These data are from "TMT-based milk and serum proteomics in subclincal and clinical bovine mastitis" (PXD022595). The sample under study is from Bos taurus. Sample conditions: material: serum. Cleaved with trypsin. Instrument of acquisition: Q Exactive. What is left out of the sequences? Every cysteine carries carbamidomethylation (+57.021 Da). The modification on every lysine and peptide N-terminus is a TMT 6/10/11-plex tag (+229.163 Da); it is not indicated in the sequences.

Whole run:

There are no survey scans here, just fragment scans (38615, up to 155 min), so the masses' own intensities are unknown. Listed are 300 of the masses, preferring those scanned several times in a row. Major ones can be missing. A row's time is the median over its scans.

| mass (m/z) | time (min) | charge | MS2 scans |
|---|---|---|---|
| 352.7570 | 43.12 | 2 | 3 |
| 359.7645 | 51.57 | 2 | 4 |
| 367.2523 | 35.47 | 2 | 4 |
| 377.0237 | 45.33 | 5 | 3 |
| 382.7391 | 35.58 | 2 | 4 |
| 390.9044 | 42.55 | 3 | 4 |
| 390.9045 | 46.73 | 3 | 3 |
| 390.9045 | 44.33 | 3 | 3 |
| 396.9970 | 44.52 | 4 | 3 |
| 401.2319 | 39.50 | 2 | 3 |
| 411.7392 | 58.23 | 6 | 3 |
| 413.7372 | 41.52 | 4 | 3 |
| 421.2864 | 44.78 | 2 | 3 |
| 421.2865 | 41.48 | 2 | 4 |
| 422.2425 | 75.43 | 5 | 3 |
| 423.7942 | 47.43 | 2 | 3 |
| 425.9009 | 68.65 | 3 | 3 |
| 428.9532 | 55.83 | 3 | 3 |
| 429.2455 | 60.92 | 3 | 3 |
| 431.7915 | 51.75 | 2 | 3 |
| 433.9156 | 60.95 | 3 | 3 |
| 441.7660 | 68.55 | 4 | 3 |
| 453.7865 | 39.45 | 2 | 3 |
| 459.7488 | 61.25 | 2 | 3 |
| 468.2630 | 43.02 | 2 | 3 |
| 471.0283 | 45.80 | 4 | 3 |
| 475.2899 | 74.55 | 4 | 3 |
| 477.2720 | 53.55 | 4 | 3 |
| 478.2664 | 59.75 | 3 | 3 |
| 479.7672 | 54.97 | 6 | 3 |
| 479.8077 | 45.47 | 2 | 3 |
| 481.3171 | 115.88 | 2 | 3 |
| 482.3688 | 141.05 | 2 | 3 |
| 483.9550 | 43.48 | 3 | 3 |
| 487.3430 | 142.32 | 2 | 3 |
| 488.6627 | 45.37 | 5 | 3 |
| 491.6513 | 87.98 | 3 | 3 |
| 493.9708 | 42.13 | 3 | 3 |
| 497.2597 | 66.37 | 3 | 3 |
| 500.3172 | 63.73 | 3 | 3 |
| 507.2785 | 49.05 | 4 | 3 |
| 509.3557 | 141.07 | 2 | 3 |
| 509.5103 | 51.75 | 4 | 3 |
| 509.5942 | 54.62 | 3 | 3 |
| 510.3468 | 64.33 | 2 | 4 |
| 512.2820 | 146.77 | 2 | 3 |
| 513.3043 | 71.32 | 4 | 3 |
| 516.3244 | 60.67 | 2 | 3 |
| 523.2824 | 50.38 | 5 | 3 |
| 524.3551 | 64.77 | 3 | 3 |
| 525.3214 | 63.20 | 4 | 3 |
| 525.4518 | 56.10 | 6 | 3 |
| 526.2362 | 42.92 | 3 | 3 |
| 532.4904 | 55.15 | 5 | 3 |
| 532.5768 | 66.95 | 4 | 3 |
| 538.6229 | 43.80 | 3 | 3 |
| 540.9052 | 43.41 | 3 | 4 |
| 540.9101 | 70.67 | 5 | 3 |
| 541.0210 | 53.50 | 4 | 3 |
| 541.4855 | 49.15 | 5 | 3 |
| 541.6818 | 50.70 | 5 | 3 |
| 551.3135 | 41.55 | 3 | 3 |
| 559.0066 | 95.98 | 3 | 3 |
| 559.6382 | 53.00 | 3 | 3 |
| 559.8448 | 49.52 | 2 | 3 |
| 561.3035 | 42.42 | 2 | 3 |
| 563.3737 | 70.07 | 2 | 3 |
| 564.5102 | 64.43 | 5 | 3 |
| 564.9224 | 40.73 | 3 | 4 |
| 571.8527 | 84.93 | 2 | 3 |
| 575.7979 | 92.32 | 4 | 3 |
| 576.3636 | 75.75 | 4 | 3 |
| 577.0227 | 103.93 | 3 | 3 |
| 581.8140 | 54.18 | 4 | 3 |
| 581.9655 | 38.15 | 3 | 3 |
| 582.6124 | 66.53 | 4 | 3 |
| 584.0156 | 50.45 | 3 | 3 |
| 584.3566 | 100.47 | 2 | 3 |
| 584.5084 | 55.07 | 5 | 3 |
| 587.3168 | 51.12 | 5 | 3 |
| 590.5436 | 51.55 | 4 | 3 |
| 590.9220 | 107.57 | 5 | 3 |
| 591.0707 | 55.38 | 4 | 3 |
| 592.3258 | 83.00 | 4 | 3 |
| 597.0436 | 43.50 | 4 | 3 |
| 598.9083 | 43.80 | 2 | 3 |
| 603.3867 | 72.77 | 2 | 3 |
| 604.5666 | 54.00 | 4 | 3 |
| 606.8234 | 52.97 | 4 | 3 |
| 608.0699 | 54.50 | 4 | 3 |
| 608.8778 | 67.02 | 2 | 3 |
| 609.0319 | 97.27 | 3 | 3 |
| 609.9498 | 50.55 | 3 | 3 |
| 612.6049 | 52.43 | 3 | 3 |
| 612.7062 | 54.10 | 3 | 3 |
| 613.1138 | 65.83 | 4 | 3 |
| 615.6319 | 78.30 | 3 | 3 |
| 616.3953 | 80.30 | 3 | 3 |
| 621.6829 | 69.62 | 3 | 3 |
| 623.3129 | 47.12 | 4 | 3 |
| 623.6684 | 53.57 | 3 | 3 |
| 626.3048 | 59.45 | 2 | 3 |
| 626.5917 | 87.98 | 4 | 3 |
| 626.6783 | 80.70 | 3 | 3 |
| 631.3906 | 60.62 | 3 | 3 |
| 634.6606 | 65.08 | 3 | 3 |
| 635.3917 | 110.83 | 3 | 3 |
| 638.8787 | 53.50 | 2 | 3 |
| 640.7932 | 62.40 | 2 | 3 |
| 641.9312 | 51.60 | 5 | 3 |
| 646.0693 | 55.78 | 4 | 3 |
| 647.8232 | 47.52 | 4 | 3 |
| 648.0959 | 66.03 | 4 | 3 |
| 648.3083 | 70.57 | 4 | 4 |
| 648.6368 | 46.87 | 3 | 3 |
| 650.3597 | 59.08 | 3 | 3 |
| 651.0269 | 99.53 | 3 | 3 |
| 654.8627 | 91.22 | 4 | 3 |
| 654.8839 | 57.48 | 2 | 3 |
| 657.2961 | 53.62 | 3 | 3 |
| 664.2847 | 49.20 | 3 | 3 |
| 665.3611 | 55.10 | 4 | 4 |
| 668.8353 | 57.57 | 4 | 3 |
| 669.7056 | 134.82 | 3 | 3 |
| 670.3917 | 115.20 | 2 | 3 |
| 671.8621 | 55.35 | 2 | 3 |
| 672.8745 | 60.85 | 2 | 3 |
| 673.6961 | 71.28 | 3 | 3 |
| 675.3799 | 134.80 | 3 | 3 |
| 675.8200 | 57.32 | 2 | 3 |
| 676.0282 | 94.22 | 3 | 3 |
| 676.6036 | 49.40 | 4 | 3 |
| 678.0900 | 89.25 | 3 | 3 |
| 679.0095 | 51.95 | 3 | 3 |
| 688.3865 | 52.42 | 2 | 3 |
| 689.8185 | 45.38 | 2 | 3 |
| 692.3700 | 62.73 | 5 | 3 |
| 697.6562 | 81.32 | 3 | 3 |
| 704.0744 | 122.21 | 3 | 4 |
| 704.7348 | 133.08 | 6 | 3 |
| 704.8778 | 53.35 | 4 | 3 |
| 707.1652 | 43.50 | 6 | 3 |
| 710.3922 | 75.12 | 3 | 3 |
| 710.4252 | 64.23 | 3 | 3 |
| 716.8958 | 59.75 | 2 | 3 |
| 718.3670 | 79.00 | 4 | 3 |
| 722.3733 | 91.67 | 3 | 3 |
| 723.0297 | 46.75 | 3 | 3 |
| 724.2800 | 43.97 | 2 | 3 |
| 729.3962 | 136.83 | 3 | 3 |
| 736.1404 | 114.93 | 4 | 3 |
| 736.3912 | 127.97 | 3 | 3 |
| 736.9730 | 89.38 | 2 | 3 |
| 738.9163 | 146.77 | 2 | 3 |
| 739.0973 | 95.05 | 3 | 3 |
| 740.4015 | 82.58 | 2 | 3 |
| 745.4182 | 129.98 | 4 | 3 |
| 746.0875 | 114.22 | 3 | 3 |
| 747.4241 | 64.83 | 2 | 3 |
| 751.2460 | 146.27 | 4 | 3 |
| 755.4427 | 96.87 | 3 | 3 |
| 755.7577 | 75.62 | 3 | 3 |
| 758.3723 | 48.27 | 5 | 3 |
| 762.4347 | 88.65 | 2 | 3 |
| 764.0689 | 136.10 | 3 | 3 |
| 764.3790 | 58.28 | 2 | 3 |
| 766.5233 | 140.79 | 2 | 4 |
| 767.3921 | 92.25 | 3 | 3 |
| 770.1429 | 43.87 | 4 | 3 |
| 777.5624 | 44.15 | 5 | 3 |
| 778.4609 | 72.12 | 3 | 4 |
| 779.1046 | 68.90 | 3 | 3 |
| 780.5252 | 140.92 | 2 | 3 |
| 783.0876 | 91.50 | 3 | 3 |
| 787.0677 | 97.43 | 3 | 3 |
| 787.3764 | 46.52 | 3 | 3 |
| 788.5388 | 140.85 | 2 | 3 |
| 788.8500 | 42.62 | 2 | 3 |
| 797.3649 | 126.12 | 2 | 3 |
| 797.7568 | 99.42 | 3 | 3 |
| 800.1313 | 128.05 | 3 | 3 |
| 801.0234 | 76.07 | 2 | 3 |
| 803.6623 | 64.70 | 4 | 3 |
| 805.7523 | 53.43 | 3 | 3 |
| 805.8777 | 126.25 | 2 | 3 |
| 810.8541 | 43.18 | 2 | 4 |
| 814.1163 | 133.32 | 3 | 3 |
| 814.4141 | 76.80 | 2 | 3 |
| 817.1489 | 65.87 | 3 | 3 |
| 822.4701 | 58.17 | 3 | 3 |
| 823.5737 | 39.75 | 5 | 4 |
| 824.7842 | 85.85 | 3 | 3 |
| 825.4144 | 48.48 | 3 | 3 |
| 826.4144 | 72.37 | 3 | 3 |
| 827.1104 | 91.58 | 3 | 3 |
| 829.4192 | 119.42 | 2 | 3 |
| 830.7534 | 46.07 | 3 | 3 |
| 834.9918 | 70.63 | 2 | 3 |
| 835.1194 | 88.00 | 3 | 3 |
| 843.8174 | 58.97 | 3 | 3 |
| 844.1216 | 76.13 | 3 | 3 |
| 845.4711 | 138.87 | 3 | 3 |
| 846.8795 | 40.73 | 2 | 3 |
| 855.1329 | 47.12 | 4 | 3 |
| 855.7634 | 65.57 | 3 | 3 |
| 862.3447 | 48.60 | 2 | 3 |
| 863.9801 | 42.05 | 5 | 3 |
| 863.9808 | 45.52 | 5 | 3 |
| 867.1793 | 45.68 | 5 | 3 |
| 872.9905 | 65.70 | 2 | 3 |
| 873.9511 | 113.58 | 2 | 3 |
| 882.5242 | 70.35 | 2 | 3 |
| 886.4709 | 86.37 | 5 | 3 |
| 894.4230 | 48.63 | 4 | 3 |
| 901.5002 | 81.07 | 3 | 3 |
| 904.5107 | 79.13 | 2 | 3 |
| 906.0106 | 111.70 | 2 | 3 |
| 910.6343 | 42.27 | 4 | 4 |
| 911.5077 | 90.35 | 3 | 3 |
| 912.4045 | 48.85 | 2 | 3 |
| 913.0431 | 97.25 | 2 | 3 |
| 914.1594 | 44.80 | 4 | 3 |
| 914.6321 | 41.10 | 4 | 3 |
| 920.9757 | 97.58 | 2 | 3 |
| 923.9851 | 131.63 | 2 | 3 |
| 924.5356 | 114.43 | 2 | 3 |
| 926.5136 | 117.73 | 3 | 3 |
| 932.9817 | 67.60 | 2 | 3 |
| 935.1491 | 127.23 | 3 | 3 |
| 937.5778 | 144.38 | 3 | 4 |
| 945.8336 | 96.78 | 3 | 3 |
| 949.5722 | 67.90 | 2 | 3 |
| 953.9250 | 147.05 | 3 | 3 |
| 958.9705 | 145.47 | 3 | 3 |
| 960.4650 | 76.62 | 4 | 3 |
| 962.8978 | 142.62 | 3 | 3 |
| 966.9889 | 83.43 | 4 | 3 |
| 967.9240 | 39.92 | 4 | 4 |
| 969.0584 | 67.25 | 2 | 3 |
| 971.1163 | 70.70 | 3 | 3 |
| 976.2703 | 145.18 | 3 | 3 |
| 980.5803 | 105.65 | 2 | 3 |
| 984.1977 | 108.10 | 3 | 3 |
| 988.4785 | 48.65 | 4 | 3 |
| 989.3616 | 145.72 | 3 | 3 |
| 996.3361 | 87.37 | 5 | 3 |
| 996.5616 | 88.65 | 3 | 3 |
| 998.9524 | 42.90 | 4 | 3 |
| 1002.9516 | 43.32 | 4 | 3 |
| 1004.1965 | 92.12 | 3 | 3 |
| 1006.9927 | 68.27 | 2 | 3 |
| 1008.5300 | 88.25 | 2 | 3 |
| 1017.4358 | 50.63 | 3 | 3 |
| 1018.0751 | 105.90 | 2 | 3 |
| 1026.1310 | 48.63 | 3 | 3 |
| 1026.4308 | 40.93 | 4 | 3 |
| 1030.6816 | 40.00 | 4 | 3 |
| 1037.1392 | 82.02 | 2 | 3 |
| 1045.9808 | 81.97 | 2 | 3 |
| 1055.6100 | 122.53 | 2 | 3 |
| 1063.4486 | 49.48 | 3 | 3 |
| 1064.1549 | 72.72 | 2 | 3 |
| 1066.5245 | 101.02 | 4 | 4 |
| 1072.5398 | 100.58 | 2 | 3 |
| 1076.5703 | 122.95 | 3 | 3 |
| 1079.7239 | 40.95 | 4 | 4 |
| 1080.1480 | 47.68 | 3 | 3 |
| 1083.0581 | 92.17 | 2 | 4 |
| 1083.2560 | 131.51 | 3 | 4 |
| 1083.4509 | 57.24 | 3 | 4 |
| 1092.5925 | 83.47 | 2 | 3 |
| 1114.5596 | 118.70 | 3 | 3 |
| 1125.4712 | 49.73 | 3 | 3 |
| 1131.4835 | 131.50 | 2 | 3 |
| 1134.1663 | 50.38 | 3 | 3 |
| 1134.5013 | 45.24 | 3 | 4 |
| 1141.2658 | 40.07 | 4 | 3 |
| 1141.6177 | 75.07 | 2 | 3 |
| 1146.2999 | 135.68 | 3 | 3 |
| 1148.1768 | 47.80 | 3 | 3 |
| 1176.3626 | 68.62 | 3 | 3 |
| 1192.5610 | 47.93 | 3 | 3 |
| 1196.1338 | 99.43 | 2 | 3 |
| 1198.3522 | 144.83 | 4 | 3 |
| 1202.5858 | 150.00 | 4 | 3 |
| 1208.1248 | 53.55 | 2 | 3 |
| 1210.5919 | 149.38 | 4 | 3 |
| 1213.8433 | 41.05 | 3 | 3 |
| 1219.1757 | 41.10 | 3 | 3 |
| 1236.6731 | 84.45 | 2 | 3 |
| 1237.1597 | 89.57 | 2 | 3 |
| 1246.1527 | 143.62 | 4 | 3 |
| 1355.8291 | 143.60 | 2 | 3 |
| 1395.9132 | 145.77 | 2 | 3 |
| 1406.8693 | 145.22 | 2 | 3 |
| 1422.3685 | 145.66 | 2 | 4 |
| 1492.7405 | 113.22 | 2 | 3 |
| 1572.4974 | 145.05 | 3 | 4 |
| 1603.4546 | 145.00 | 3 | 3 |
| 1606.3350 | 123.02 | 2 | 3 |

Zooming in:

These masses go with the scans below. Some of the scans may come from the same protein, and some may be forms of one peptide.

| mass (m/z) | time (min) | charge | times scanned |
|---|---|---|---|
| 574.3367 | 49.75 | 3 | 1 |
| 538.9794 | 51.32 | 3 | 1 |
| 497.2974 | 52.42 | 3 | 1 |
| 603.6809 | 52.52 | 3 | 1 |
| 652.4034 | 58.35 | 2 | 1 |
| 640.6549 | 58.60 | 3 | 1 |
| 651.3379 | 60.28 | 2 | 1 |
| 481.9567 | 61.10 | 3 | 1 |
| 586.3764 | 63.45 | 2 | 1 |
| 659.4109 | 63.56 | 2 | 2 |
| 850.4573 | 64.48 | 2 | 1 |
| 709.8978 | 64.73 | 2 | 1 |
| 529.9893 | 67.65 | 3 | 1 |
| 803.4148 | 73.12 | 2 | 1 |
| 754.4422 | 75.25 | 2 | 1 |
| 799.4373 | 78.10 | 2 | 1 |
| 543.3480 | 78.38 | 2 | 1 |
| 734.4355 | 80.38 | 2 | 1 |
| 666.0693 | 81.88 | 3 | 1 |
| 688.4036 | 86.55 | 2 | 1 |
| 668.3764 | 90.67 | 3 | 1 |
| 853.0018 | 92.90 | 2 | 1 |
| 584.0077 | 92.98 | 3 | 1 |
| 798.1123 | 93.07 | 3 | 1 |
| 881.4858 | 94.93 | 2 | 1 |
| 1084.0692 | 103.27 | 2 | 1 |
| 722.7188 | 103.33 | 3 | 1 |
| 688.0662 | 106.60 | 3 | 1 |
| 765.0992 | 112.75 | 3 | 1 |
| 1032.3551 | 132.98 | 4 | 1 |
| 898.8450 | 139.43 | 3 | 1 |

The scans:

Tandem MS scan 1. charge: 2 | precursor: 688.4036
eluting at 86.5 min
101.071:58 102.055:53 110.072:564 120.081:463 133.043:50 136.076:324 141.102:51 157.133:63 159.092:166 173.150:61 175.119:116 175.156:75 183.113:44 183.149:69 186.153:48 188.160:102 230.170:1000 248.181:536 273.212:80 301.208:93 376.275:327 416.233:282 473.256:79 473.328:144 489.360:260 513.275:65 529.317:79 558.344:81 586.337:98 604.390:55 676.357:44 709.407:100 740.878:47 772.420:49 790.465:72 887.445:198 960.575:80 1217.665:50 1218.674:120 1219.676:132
What each peak is: 376.275 (y1+ +K) | 489.360 (y2+ +L) | 604.390 (y3+ +D) | 790.465 (y4+ +W) | 960.575 (y6+ +GL) | 301.208 (b1+ +A) | 416.233 (b2+ +D) | 473.256 (b3+ +G) | 586.337 (b4+ +L) | 772.420 (b5+ +W) | 887.445 (b6+ +D) | 273.212 (a1+) | 558.344 (a4+) | 159.092 (imm(W)) | 230.170 (tag ion)
Peptide call: ADGLWDLK, probability 99%

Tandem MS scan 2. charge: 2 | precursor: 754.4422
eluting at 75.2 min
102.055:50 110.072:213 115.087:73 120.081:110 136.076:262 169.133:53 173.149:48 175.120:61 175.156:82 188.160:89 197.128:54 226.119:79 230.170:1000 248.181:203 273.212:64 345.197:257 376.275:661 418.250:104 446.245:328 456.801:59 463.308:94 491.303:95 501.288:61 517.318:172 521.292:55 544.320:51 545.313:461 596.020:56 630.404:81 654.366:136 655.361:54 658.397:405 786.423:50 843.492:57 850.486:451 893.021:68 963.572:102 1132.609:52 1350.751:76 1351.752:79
What each peak is: 376.275 (y1+ +K) | 491.303 (y2+ +D) | 654.366 (y3+ +Y) | 850.486 (y5+ +PV) | 963.572 (y6+ +L) | 345.197 (b1+ +D) | 446.245 (b2+ +T) | 545.313 (b3+ +V) | 658.397 (b4+ +L) | 1132.609 (b8+) | 418.250 (a2+) | 517.318 (a3+) | 630.404 (a4+) | 169.133 (internal-PV-CO) | 197.128 (internal-PV) | 136.076 (imm(Y)) | 230.170 (tag ion)
Peptide call: DTVLPVYDK, probability 99%

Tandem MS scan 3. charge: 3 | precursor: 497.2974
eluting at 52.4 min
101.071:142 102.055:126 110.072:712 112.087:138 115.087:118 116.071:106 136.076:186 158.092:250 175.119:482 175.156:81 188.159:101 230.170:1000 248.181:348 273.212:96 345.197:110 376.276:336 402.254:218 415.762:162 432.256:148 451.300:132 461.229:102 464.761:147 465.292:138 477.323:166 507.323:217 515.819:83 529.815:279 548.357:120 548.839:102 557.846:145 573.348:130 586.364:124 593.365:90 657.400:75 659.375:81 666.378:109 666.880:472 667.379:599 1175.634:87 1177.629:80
What each peak is: 175.119 (y1+ +R) | 432.256 (y4+ +LSG) | 573.348 (y9++) | 345.197 (b1+ +D) | 415.762 (b4++ +KAG) | 465.292 (b5++ +V) | 529.815 (b6++ +E) | 586.364 (b7++ +L) | 158.092 (y1-NH3+) | 102.055 (imm(E)) | 112.087 (imm(R-NH3)) | 230.170 (tag ion)
Peptide call: DKAGVELSGR, probability 99%

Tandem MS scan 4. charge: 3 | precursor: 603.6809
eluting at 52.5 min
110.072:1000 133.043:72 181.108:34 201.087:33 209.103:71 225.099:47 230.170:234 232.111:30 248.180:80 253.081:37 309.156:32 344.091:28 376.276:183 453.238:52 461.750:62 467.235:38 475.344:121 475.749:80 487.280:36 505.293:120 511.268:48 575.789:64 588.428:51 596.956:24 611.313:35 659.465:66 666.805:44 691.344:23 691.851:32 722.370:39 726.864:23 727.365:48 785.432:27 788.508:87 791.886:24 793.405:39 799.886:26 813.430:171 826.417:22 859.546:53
What each peak is: 376.276 (y1+ +K) | 475.344 (y2+ +V) | 588.428 (y3+ +I) | 659.465 (y4+ +A) | 788.508 (y5+ +E) | 859.546 (y6+ +A) | 813.430 (b6+) | 475.749 (b7++ +H) | 511.268 (b8++ +A) | 575.789 (b9++ +E) | 611.313 (b10++ +A) | 467.235 (b7-NH3++) | 785.432 (a6+) | 181.108 (internal-HA-CO) | 201.087 (internal-AE) | 209.103 (internal-HA) | 309.156 (internal-PPN) | 110.072 (imm(H)) | 230.170 (tag ion)
Peptide call: STSPPNHAEAIVK, probability 99%

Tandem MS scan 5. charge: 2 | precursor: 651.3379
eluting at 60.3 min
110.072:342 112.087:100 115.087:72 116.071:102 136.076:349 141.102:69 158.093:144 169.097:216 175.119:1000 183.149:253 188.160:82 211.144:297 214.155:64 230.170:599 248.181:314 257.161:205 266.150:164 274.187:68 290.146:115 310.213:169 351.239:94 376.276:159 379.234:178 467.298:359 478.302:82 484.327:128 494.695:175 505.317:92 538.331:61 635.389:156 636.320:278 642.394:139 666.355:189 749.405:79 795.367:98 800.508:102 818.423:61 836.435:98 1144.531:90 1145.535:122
What each peak is: 175.119 (y1+ +R) | 666.355 (y5+) | 636.320 (b4+) | 749.405 (b5+ +L) | 836.435 (b6+ +S) | 158.093 (y1-NH3+) | 818.423 (b6-H2O+) | 112.087 (imm(R-NH3)) | 136.076 (imm(Y)) | 230.170 (tag ion)
Peptide call: GAYDLSYQR, probability 99%

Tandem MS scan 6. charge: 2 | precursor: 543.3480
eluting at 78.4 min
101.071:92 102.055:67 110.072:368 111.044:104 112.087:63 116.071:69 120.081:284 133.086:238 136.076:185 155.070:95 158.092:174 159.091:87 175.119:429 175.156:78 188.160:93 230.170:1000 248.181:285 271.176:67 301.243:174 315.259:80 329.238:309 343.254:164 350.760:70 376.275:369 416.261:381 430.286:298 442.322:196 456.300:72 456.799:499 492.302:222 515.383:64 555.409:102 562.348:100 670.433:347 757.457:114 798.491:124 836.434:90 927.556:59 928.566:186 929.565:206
What each peak is: 175.119 (y1+ +R) | 416.261 (y3+ +QL) | 757.457 (y6+ +LLD) | 329.238 (b1+ +V) | 442.322 (b2+ +L) | 555.409 (b3+ +L) | 670.433 (b4+ +D) | 798.491 (b5+ +Q) | 158.092 (y1-NH3+) | 271.176 (y2-NH3+) | 301.243 (a1+) | 101.071 (imm(Q)) | 112.087 (imm(R-NH3)) | 230.170 (tag ion)
Peptide call: VLLDQLR, probability 80%; alternatively another sequence or form, probability 20%

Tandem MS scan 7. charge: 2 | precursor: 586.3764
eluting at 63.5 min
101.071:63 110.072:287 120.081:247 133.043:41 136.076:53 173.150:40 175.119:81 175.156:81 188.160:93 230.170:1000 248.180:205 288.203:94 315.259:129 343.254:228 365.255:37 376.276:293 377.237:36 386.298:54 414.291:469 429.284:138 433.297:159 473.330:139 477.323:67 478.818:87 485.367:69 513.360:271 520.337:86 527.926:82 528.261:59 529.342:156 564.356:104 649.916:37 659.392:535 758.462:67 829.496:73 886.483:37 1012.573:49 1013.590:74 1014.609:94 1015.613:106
What each peak is: 376.276 (y1+ +K) | 433.297 (y2+ +G) | 659.392 (y4+ +PE) | 758.462 (y5+ +V) | 829.496 (y6+ +A) | 343.254 (b1+ +L) | 414.291 (b2+ +A) | 513.360 (b3+ +V) | 315.259 (a1+) | 386.298 (a2+) | 485.367 (a3+) | 230.170 (tag ion)
Peptide call: LAVPEGK, probability 99%

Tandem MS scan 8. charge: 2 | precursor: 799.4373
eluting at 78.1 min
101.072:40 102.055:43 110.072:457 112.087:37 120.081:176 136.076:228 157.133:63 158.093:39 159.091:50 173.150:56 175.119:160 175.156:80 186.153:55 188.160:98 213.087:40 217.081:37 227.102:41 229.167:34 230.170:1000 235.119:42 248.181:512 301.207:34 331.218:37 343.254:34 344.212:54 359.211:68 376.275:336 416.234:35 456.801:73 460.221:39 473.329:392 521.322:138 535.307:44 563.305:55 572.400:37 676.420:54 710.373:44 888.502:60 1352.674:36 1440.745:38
What each peak is: 376.275 (y1+ +K) | 676.420 (y4+ +SVN) | 888.502 (y6+ +PD) | 359.211 (b1+ +E) | 416.234 (b2+ +G) | 563.305 (b3+ +F) | 710.373 (b4+ +F) | 331.218 (a1+) | 535.307 (a3+) | 102.055 (imm(E)) | 120.081 (imm(F)) | 230.170 (tag ion)
Peptide call: EGFFPDSVNK, probability 99%

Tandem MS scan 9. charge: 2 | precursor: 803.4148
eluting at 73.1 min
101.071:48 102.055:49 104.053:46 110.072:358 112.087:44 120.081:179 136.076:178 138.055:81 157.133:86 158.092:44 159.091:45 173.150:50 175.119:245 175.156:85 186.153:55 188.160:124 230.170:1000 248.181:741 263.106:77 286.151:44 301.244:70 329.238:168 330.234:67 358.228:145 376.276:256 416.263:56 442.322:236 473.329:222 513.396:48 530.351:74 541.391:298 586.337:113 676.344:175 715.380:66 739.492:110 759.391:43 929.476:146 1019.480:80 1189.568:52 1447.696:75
What each peak is: 175.119 (y1+ +R) | 416.263 (y3+ +LQ) | 676.344 (y5+ +ME) | 1019.480 (y8+ +EVD) | 358.228 (b1+ +Q) | 586.337 (b3+ +ID) | 715.380 (b4+ +E) | 929.476 (b6+ +VD) | 1189.568 (b8+ +ME) | 158.092 (y1-NH3+) | 286.151 (y2-NH3+) | 330.234 (a1+) | 101.071 (imm(Q)) | 102.055 (imm(E)) | 104.053 (imm(M)) | 112.087 (imm(R-NH3)) | 230.170 (tag ion)
Peptide call: QIDEVDMELQR isolated at M+1, probability 99%

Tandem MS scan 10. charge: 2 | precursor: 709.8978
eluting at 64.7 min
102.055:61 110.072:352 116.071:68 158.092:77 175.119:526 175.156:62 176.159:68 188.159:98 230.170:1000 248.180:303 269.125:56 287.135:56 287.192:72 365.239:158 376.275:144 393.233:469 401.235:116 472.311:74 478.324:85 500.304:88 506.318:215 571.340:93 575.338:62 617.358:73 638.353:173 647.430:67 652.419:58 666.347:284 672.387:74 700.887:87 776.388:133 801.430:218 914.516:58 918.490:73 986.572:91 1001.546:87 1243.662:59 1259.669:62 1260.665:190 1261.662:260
What each peak is: 175.119 (y1+ +R) | 617.358 (y5+) | 918.490 (y8+ +ATE) | 287.192 (b1+ +G) | 401.235 (b2+ +N) | 500.304 (b3+ +V) | 571.340 (b4+ +A) | 672.387 (b5+ +T) | 801.430 (b6+ +E) | 914.516 (b7+ +I) | 1001.546 (b8+ +S) | 1243.662 (b10+ +IE) | 158.092 (y1-NH3+) | 287.135 (y2-NH3+) | 472.311 (a3+) | 700.887 (p-NH3++) | 102.055 (imm(E)) | 230.170 (tag ion)
Peptide call: GNVATEISIER isolated at M+1, probability 99%

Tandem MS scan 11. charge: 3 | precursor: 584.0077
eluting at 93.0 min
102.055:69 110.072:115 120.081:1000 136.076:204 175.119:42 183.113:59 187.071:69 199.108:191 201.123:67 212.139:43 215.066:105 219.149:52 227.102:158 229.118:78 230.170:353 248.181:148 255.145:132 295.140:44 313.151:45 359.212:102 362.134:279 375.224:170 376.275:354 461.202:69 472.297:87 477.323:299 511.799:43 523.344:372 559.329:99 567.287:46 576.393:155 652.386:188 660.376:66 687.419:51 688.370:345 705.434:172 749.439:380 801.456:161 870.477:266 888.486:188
What each peak is: 376.275 (y1+ +K) | 523.344 (y2+ +F) | 652.386 (y3+ +E) | 749.439 (y4+ +P) | 375.224 (y4++) | 359.212 (b1+ +E) | 472.297 (b2+ +L) | 559.329 (b3+ +S) | 688.370 (b4+ +E) | 801.456 (b5+ +L) | 888.486 (b6+ +S) | 870.477 (b6-H2O+) | 660.376 (a4+) | 183.113 (internal-LS-H2O) | 199.108 (internal-PE-CO) | 201.123 (internal-LS) | 227.102 (internal-PE) | 102.055 (imm(E)) | 120.081 (imm(F)) | 230.170 (tag ion)
Peptide call: ELSELSLPEFK, probability 99%

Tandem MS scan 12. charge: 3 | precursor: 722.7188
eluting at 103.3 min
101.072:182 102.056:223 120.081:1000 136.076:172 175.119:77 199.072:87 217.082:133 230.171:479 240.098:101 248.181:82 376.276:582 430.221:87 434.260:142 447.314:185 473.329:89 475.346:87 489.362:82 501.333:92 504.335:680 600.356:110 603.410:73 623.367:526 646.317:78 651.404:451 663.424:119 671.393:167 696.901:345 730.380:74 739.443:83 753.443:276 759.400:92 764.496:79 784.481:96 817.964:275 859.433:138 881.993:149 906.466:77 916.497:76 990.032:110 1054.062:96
What each peak is: 175.119 (y1+ +R) | 646.317 (y5+) | 759.400 (y6+ +L) | 906.466 (y7+ +F) | 600.356 (b3+ +QLE) | 671.393 (b4+ +A) | 784.481 (b5+ +L) | 101.072 (imm(Q)) | 102.056 (imm(E)) | 120.081 (imm(F)) | 230.171 (tag ion)
Peptide call: QLEALSFNQFLEEVNR, probability 90%

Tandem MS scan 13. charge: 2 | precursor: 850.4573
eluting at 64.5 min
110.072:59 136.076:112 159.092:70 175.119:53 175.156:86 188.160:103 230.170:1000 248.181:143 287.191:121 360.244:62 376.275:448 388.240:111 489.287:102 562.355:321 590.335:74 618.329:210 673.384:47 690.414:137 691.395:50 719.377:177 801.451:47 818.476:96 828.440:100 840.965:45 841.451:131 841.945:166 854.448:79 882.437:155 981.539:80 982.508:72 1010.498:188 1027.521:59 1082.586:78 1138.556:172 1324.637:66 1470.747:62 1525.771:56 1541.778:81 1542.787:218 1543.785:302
What each peak is: 376.275 (y1+ +K) | 562.355 (y2+ +W) | 690.414 (y3+ +Q) | 818.476 (y4+ +Q) | 981.539 (y5+ +Y) | 1082.586 (y6+ +T) | 287.191 (b1+ +G) | 388.240 (b2+ +T) | 489.287 (b3+ +T) | 618.329 (b4+ +E) | 719.377 (b5+ +T) | 882.437 (b6+ +Y) | 1010.498 (b7+ +Q) | 1138.556 (b8+ +Q) | 1324.637 (b9+ +W) | 673.384 (y3-NH3+) | 801.451 (y4-NH3+) | 360.244 (a2+) | 590.335 (a4+) | 854.448 (a6+) | 982.508 (a7+) | 841.451 (p-H2O++) | 841.945 (p-NH3++) | 136.076 (imm(Y)) | 159.092 (imm(W)) | 230.170 (tag ion)
Peptide call: GTTETYQQWK, probability 99%

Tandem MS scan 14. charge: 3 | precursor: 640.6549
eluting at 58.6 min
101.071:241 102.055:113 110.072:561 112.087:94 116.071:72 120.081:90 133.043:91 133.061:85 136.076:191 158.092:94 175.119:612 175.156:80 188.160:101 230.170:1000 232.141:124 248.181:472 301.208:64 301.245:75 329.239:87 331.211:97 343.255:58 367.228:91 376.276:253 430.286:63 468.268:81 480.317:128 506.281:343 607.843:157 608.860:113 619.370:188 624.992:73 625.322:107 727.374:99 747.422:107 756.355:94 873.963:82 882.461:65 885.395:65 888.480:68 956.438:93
What each peak is: 175.119 (y1+ +R) | 232.141 (y2+ +G) | 331.211 (y3+ +V) | 468.268 (y4+ +H) | 756.355 (y6+ +CQ) | 885.395 (y7+ +E) | 956.438 (y8+ +A) | 506.281 (b2+ +FE) | 619.370 (b3+ +I) | 747.422 (b4+ +Q) | 158.092 (y1-NH3+) | 101.071 (imm(Q)) | 102.055 (imm(E)) | 110.072 (imm(H)) | 112.087 (imm(R-NH3)) | 120.081 (imm(F)) | 133.043 (imm(C(cam))) | 230.170 (tag ion)
Peptide call: FEIQSQAECQHVGR isolated at M+2, probability 99%

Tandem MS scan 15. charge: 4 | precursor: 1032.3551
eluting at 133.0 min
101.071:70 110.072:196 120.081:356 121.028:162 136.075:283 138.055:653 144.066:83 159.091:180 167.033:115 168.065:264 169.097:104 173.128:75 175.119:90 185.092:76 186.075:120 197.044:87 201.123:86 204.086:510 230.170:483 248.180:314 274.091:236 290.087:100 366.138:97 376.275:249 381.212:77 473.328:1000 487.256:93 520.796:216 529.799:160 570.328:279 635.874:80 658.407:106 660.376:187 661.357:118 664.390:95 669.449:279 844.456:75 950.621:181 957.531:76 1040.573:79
What each peak is: 376.275 (y1+ +K) | 473.328 (y2+ +P) | 669.449 (y4+ +PV) | 950.621 (y7+ +PAL) | 660.376 (b4+) | 844.456 (b6+ +PS) | 1040.573 (b8-H2O+) | 487.256 (internal-PFLE) | 661.357 (internal-PSYTLV) | 120.081 (imm(F)) | 136.075 (imm(Y)) | 230.170 (tag ion)
Peptide call: EISTPSITVLGSSISVPSYTLVLPFLELPALPVPK isolated at M+3, probability 60%; alternatively another sequence or form, probability 40%

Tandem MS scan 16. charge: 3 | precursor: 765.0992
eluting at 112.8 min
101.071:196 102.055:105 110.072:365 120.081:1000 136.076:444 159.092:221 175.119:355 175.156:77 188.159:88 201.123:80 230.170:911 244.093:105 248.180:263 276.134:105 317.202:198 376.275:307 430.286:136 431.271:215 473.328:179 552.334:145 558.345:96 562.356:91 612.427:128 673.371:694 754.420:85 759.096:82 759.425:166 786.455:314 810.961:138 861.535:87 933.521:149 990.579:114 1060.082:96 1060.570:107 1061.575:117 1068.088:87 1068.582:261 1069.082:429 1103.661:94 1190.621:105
What each peak is: 175.119 (y1+ +R) | 861.535 (y5+) | 431.271 (y5++) | 990.579 (y6+ +E) | 1103.661 (y7+ +I) | 552.334 (y7++) | 754.420 (y10++ +FQE) | 810.961 (y11++ +I) | 317.202 (b1+ +S) | 430.286 (b2+ +L) | 558.345 (b3+ +Q) | 673.371 (b4+ +D) | 786.455 (b5+ +I) | 933.521 (b6+ +F) | 1061.575 (b7+ +Q) | 1190.621 (b8+ +E) | 1060.082 (b14++) | 759.096 (p-H2O+++) | 759.425 (p-NH3+++) | 244.093 (internal-QD) | 276.134 (internal-FQ) | 101.071 (imm(Q)) | 102.055 (imm(E)) | 120.081 (imm(F)) | 230.170 (tag ion)
Peptide call: SLQDIFQEIESELKR, probability 99%

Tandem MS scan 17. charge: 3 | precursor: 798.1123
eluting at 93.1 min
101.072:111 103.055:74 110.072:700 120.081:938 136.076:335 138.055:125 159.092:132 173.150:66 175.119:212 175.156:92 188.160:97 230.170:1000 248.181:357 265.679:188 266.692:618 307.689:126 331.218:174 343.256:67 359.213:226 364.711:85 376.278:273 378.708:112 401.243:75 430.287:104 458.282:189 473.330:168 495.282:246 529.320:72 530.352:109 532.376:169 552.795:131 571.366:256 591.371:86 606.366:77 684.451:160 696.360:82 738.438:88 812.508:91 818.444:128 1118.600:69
What each peak is: 175.119 (y1+ +R) | 532.376 (y2+ +K) | 266.692 (y2++) | 401.243 (y5++ +PGD) | 495.282 (y7++ +TS) | 552.795 (y8++ +D) | 359.213 (b1+ +E) | 458.282 (b2+ +V) | 571.366 (b3+ +L) | 684.451 (b4+ +L) | 812.508 (b5+ +Q) | 331.218 (a1+) | 430.287 (a2+) | 101.072 (imm(Q)) | 120.081 (imm(F)) | 230.170 (tag ion)
Peptide call: EVLLQTFLDDTSPGDKR, probability 99%

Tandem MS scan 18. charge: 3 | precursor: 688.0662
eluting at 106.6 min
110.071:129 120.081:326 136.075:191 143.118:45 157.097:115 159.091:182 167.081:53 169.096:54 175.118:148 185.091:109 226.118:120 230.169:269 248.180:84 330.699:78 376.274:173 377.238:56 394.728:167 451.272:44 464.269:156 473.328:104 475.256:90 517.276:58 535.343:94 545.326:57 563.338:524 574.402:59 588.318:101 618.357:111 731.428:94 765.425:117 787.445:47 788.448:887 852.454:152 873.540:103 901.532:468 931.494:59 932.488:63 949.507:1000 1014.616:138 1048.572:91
What each peak is: 175.118 (y1+ +R) | 618.357 (y6+) | 765.425 (y7+ +F) | 852.454 (y8+ +S) | 949.507 (y9+ +P) | 475.256 (y9++) | 1048.572 (y10+ +V) | 377.238 (b1+ +F) | 464.269 (b2+ +S) | 563.338 (b3+ +V) | 731.428 (b5+ +PA) | 788.448 (b6+ +G) | 901.532 (b7+ +I) | 1014.616 (b8+ +L) | 931.494 (y9-H2O+) | 932.488 (y9-NH3+) | 545.326 (b3-H2O+) | 535.343 (a3+) | 873.540 (a7+) | 157.097 (internal-PS-CO) | 167.081 (internal-PS-H2O) | 169.096 (internal-PA) | 185.091 (internal-PS) | 226.118 (internal-PAG) | 120.081 (imm(F)) | 230.169 (tag ion)
Peptide call: FSVPAGILVPSFGTLTAR, probability 99%

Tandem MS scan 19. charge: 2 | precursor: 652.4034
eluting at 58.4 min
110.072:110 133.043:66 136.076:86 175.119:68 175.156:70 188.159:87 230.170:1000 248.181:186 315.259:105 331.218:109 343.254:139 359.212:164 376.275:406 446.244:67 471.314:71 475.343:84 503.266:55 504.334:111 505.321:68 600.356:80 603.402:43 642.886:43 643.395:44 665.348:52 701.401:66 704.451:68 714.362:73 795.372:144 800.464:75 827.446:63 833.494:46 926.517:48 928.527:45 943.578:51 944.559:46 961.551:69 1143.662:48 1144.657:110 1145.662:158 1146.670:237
What each peak is: 376.275 (y1+ +K) | 504.334 (y2+ +Q) | 603.402 (y3+ +V) | 704.451 (y4+ +T) | 833.494 (y5+ +E) | 961.551 (y6+ +Q) | 343.254 (b1+ +L) | 471.314 (b2+ +Q) | 600.356 (b3+ +E) | 701.401 (b4+ +T) | 800.464 (b5+ +V) | 928.527 (b6+ +Q) | 315.259 (a1+) | 643.395 (p-H2O++) | 230.170 (tag ion)
Peptide call: LQETVQK, probability 99%

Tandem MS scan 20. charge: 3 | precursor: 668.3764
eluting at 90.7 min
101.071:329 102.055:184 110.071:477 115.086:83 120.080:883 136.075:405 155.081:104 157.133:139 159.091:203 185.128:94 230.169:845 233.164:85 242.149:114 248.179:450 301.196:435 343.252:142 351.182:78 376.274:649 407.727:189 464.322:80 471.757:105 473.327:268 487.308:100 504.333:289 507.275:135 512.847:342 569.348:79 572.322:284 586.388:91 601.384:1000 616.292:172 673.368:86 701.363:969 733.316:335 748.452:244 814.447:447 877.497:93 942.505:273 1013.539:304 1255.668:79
What each peak is: 376.274 (y1+ +K) | 504.333 (y2+ +Q) | 601.384 (y3+ +P) | 301.196 (y3++) | 748.452 (y4+ +F) | 877.497 (y5+ +E) | 343.252 (b1+ +I) | 572.322 (b3+ +ND) | 701.363 (b4+ +E) | 814.447 (b5+ +I) | 942.505 (b6+ +Q) | 1013.539 (b7+ +A) | 1255.668 (b9+ +LE) | 487.308 (y2-NH3+) | 673.368 (a4+) | 157.133 (internal-AL-CO) | 185.128 (internal-AL) | 242.149 (internal-IQ) | 101.071 (imm(Q)) | 102.055 (imm(E)) | 120.080 (imm(F)) | 230.169 (tag ion)
Peptide call: INDEIQALEFPQK, probability 99%

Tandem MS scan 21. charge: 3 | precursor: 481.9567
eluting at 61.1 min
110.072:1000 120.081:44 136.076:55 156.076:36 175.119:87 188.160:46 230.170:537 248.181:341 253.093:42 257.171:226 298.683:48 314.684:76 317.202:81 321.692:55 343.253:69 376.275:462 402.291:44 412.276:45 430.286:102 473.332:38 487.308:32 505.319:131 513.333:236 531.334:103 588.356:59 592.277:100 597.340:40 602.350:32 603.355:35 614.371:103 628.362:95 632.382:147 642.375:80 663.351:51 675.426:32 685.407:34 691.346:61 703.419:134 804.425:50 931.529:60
What each peak is: 376.275 (y1+ +K) | 513.333 (y2+ +H) | 257.171 (y2++) | 628.362 (y3+ +D) | 314.684 (y3++) | 317.202 (b1+ +S) | 430.286 (b2+ +I) | 531.334 (b3+ +T) | 632.382 (b4+ +T) | 703.419 (b5+ +A) | 931.529 (b7+ +LD) | 412.276 (b2-H2O+) | 614.371 (b4-H2O+) | 685.407 (b5-H2O+) | 402.291 (a2+) | 675.426 (a5+) | 253.093 (internal-DH) | 110.072 (imm(H)) | 230.170 (tag ion)
Peptide call: SITTALDHK, probability 99%

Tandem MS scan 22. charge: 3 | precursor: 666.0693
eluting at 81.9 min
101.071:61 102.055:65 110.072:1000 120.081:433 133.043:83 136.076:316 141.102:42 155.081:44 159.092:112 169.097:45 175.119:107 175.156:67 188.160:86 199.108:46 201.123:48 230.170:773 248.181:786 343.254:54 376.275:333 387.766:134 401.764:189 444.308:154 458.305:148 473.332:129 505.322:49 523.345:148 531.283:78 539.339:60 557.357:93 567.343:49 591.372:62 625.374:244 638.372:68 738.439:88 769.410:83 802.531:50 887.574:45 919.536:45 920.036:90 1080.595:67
What each peak is: 376.275 (y1+ +K) | 523.345 (y2+ +F) | 638.372 (y3+ +D) | 769.410 (y4+ +M) | 1080.595 (y7+ +PTI) | 401.764 (b3++ +KSQ) | 458.305 (b4++ +L) | 557.357 (b6++ +PT) | 101.071 (imm(Q)) | 120.081 (imm(F)) | 230.170 (tag ion)
Peptide call: KSQLPTIMDFK isolated at M+1, probability 99%

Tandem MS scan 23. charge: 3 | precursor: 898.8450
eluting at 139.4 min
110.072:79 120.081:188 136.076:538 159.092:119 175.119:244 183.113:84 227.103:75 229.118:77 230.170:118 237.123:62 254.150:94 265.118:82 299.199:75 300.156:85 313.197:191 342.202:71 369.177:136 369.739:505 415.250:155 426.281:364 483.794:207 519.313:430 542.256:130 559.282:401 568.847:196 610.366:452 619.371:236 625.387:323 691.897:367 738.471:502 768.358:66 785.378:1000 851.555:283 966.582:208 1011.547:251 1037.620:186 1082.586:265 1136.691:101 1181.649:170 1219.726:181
What each peak is: 175.119 (y1+ +R) | 559.282 (y5+) | 785.378 (y7+ +PE) | 1011.547 (y9+ +LI) | 1082.586 (y10+ +A) | 1181.649 (y11+ +V) | 415.250 (b2+ +AN) | 625.387 (b4+ +PL) | 738.471 (b5+ +L) | 851.555 (b6+ +I) | 966.582 (b7+ +D) | 1037.620 (b8+ +A) | 1136.691 (b9+ +V) | 542.256 (y5-NH3+) | 768.358 (y7-NH3+) | 1219.726 (b10-H2O+) | 227.103 (internal-PE) | 229.118 (internal-ID) | 237.123 (internal-TY-CO) | 265.118 (internal-TY) | 300.156 (internal-IDA) | 342.202 (internal-LID) | 136.076 (imm(Y)) | 230.170 (tag ion)
Peptide call: ANPLLIDAVTYLVALIPEPSAER, probability 99%

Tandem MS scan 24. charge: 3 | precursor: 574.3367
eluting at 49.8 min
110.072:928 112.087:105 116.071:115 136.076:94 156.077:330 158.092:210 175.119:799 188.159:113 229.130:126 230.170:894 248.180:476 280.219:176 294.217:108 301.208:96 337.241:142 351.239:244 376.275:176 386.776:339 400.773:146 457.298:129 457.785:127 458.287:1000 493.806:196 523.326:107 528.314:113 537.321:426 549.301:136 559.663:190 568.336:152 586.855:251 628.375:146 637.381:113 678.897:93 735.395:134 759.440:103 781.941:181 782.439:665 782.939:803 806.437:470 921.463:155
What each peak is: 175.119 (y1+ +R) | 549.301 (y5+) | 735.395 (y7+ +SV) | 806.437 (y8+ +A) | 921.463 (y9+ +D) | 294.217 (b1++ +K) | 351.239 (b2++ +N) | 400.773 (b3++ +V) | 458.287 (b4++ +D) | 493.806 (b5++ +A) | 537.321 (b6++ +S) | 586.855 (b7++ +V) | 637.381 (b8++ +T) | 158.092 (y1-NH3+) | 229.130 (y2-NH3+) | 528.314 (b6-H2O++) | 628.375 (b8-H2O++) | 678.897 (b9-H2O++) | 568.336 (p-H2O+++) | 112.087 (imm(R-NH3)) | 230.170 (tag ion)
Peptide call: KNVDASVTTTAR, probability 99%

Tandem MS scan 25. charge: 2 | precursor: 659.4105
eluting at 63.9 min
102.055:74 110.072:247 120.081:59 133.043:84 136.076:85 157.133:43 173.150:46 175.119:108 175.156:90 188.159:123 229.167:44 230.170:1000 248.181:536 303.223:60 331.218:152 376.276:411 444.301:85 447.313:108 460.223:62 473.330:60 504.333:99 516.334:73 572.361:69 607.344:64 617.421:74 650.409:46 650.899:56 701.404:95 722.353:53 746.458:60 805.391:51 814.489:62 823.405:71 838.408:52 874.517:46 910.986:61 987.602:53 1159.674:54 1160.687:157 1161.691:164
What each peak is: 376.276 (y1+ +K) | 504.333 (y2+ +Q) | 617.421 (y3+ +L) | 746.458 (y4+ +E) | 874.517 (y5+ +Q) | 987.602 (y6+ +L) | 331.218 (b1+ +T) | 444.301 (b2+ +L) | 572.361 (b3+ +Q) | 701.404 (b4+ +E) | 814.489 (b5+ +L) | 303.223 (a1+) | 650.409 (p-H2O++) | 650.899 (p-NH3++) | 102.055 (imm(E)) | 230.170 (tag ion)
Peptide call: TLQELQK, probability 99%

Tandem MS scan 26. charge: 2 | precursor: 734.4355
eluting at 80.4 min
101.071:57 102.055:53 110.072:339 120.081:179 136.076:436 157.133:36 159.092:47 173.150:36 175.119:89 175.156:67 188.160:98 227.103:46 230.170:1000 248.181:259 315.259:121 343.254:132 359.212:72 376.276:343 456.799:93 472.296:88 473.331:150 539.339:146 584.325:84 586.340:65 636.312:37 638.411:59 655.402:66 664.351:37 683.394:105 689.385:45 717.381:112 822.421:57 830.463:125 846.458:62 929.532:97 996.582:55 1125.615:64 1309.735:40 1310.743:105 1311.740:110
What each peak is: 376.276 (y1+ +K) | 539.339 (y2+ +Y) | 638.411 (y3+ +V) | 996.582 (y7+) | 1125.615 (y8+ +E) | 343.254 (b1+ +I) | 472.296 (b2+ +E) | 586.340 (b4+ +GG) | 717.381 (b5+ +M) | 830.463 (b6+ +L) | 929.532 (b7+ +V) | 315.259 (a1+) | 689.385 (a5+) | 102.055 (imm(E)) | 136.076 (imm(Y)) | 230.170 (tag ion)
Peptide call: IEGGMLVYK, probability 99%

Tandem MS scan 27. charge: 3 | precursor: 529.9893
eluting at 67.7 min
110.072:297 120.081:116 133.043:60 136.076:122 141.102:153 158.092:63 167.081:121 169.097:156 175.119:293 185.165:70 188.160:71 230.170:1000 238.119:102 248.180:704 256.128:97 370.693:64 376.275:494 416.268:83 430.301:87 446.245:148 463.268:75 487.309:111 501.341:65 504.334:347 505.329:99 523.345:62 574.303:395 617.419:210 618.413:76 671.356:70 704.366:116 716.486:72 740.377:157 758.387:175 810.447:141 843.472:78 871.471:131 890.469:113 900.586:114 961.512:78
What each peak is: 376.275 (y1+ +K) | 504.334 (y2+ +Q) | 617.419 (y3+ +I) | 716.486 (y4+ +V) | 446.245 (b2+ +SE) | 574.303 (b3+ +Q) | 671.356 (b4+ +P) | 758.387 (b5+ +S) | 871.471 (b6+ +L) | 487.309 (y2-NH3+) | 740.377 (b5-H2O+) | 843.472 (a6+) | 230.170 (tag ion)
Peptide call: SEQPSLVIQK isolated at M+1, probability 99%

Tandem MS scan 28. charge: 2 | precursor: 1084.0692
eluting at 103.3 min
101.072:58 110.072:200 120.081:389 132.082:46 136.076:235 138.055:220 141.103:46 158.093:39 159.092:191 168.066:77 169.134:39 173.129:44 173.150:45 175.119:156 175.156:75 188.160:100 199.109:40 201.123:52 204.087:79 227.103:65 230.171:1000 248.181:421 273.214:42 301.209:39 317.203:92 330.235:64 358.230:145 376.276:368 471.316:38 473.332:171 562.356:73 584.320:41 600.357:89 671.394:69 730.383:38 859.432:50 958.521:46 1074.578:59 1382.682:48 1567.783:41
What each peak is: 175.119 (y1+ +R) | 1567.783 (y13+) | 358.230 (b1+ +Q) | 471.316 (b2+ +L) | 600.357 (b3+ +E) | 671.394 (b4+ +A) | 158.093 (y1-NH3+) | 330.235 (a1+) | 101.072 (imm(Q)) | 120.081 (imm(F)) | 230.171 (tag ion)
Peptide call: QLEALSFNQFLEEVN(deam)R, probability 35%; alternatively QLEALSFNQFLEEVNR isolated at M+1, probability 30%; alternatively QLEALSFN(deam)QFLEEVNR, probability 5%; alternatively QLEALSFNQ(deam)FLEEVNR, probability 5%; alternatively another sequence or form, probability 25%

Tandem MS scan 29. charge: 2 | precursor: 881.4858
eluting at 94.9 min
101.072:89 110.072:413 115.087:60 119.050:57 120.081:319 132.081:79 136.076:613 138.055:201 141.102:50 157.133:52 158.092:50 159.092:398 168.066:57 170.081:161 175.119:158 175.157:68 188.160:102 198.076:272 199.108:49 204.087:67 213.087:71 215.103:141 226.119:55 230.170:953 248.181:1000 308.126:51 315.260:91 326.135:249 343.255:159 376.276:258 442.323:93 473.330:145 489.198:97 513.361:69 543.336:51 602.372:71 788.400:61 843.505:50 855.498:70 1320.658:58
What each peak is: 175.119 (y1+ +R) | 1320.658 (y12+) | 343.255 (b1+ +L) | 442.323 (b2+ +V) | 513.361 (b3+ +A) | 158.092 (y1-NH3+) | 315.260 (a1+) | 101.072 (imm(Q)) | 159.092 (imm(W)) | 230.170 (tag ion)
Peptide call: LVAAASTWLQETSR, probability 90%

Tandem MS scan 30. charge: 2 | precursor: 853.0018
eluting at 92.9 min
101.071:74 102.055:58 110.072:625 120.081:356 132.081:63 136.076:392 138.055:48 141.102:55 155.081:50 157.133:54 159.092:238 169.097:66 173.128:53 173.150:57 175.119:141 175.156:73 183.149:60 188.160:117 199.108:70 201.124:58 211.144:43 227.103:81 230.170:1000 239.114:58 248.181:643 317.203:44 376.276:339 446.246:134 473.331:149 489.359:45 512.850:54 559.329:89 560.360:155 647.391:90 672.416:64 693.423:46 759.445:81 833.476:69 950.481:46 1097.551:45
What each peak is: 376.276 (y1+ +K) | 560.360 (y3+ +PS) | 647.391 (y4+ +S) | 833.476 (y5+ +W) | 317.203 (b1+ +S) | 446.246 (b2+ +E) | 559.329 (b3+ +I) | 672.416 (b4+ +L) | 759.445 (b5+ +S) | 102.055 (imm(E)) | 159.092 (imm(W)) | 230.170 (tag ion)
Peptide call: SEILSLWSPSK, probability 98%

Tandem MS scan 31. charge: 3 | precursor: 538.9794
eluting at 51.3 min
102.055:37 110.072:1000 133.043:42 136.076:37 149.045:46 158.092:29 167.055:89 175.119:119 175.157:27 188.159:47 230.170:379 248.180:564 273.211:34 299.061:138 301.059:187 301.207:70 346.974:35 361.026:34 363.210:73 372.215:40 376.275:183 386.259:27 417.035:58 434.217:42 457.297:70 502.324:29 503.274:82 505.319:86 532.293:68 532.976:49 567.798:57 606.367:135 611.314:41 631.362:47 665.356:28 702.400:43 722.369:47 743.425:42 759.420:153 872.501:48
What each peak is: 376.275 (y1+ +K) | 505.319 (y2+ +E) | 606.367 (y3+ +T) | 743.425 (y4+ +H) | 372.215 (y4++) | 532.293 (b3+ +SNT) | 631.362 (b4+ +V) | 702.400 (b5+ +A) | 759.420 (b6+ +G) | 872.501 (b7+ +I) | 363.210 (y4-H2O++) | 532.976 (p-H2O+++) | 102.055 (imm(E)) | 110.072 (imm(H)) | 230.170 (tag ion)
Peptide call: SNTVAGIHTEK, probability 99%

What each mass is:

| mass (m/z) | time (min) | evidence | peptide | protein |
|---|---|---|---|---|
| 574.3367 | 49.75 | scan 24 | KNVDASVTTTAR | APOB |
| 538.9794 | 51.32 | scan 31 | SNTVAGIHTEK | APOB |
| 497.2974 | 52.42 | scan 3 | DKAGVELSGR | APOB |
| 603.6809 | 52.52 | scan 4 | STSPPNHAEAIVK | APOB |
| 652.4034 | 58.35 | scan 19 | LQETVQK | APOB |
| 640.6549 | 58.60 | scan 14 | FEIQSQAECQHVGR isolated at M+2 | APOB |
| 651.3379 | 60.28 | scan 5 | GAYDLSYQR | APOB |
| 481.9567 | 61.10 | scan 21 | SITTALDHK | APOB |
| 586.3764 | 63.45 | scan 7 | LAVPEGK | APOB |
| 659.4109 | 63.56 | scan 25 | TLQELQK | APOB |
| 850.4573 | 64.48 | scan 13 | GTTETYQQWK | APOB |
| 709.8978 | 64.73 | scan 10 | GNVATEISIER isolated at M+1 | APOB |
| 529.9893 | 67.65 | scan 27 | SEQPSLVIQK isolated at M+1 | APOB |
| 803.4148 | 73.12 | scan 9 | QIDEVDMELQR isolated at M+1 | APOB |
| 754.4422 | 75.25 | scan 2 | DTVLPVYDK | APOB |
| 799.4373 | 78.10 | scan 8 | EGFFPDSVNK | APOB |
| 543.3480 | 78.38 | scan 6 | VLLDQLR (uncertain) | APOB, if the peptide is right |
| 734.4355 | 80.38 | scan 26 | IEGGMLVYK | APOB |
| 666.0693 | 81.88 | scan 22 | KSQLPTIMDFK isolated at M+1 | APOB |
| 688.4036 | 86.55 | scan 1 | ADGLWDLK | APOB |
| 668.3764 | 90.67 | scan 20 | INDEIQALEFPQK | APOB |
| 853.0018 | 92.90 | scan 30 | SEILSLWSPSK | APOB |
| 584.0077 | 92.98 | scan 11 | ELSELSLPEFK | APOB |
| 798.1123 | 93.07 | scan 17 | EVLLQTFLDDTSPGDKR | APOB |
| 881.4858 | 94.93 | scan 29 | LVAAASTWLQETSR | APOB |
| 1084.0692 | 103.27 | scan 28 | QLEALSFNQFLEEVN(deam)R (only a guess) | APOB, if the peptide is right |
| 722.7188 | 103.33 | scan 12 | QLEALSFNQFLEEVNR | APOB |
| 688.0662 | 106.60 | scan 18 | FSVPAGILVPSFGTLTAR | APOB |
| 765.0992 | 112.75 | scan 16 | SLQDIFQEIESELKR | APOB |
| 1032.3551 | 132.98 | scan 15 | EISTPSITVLGSSISVPSYTLVLPFLELPALPVPK isolated at M+3 (uncertain) | APOB, if the peptide is right |
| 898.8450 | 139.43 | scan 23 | ANPLLIDAVTYLVALIPEPSAER | APOB |

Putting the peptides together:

- Scans 1, 2, 3, 4, 5, 7, 8, 9, 10, 11, 12, 13, 14, 16, 17, 18, 19, 20, 21, 22, 23, 24, 25, 26, 27, 29, 30 and 31: 28 peptides of Apolipoprotein B (APOB, E1BNR0). These scans cover residues 130-136, 194-204, 312-331, 400-422, 513-522, 539-555, 618-628, 705-714, 1132-1142, 1227-1240, 1496-1504, 1956-1964, 2000-2009, 2361-2367, 2394-2409, 2441-2453, 2845-2855, 2977-2990, 3303-3313, 3411-3422, 3530-3537, 3666-3674, 3861-3878, 3928-3936, 4115-4125, 4129-4138 and 4304-4318 of its 4567 residues. Scans 6, 15 and 28 may belong here too.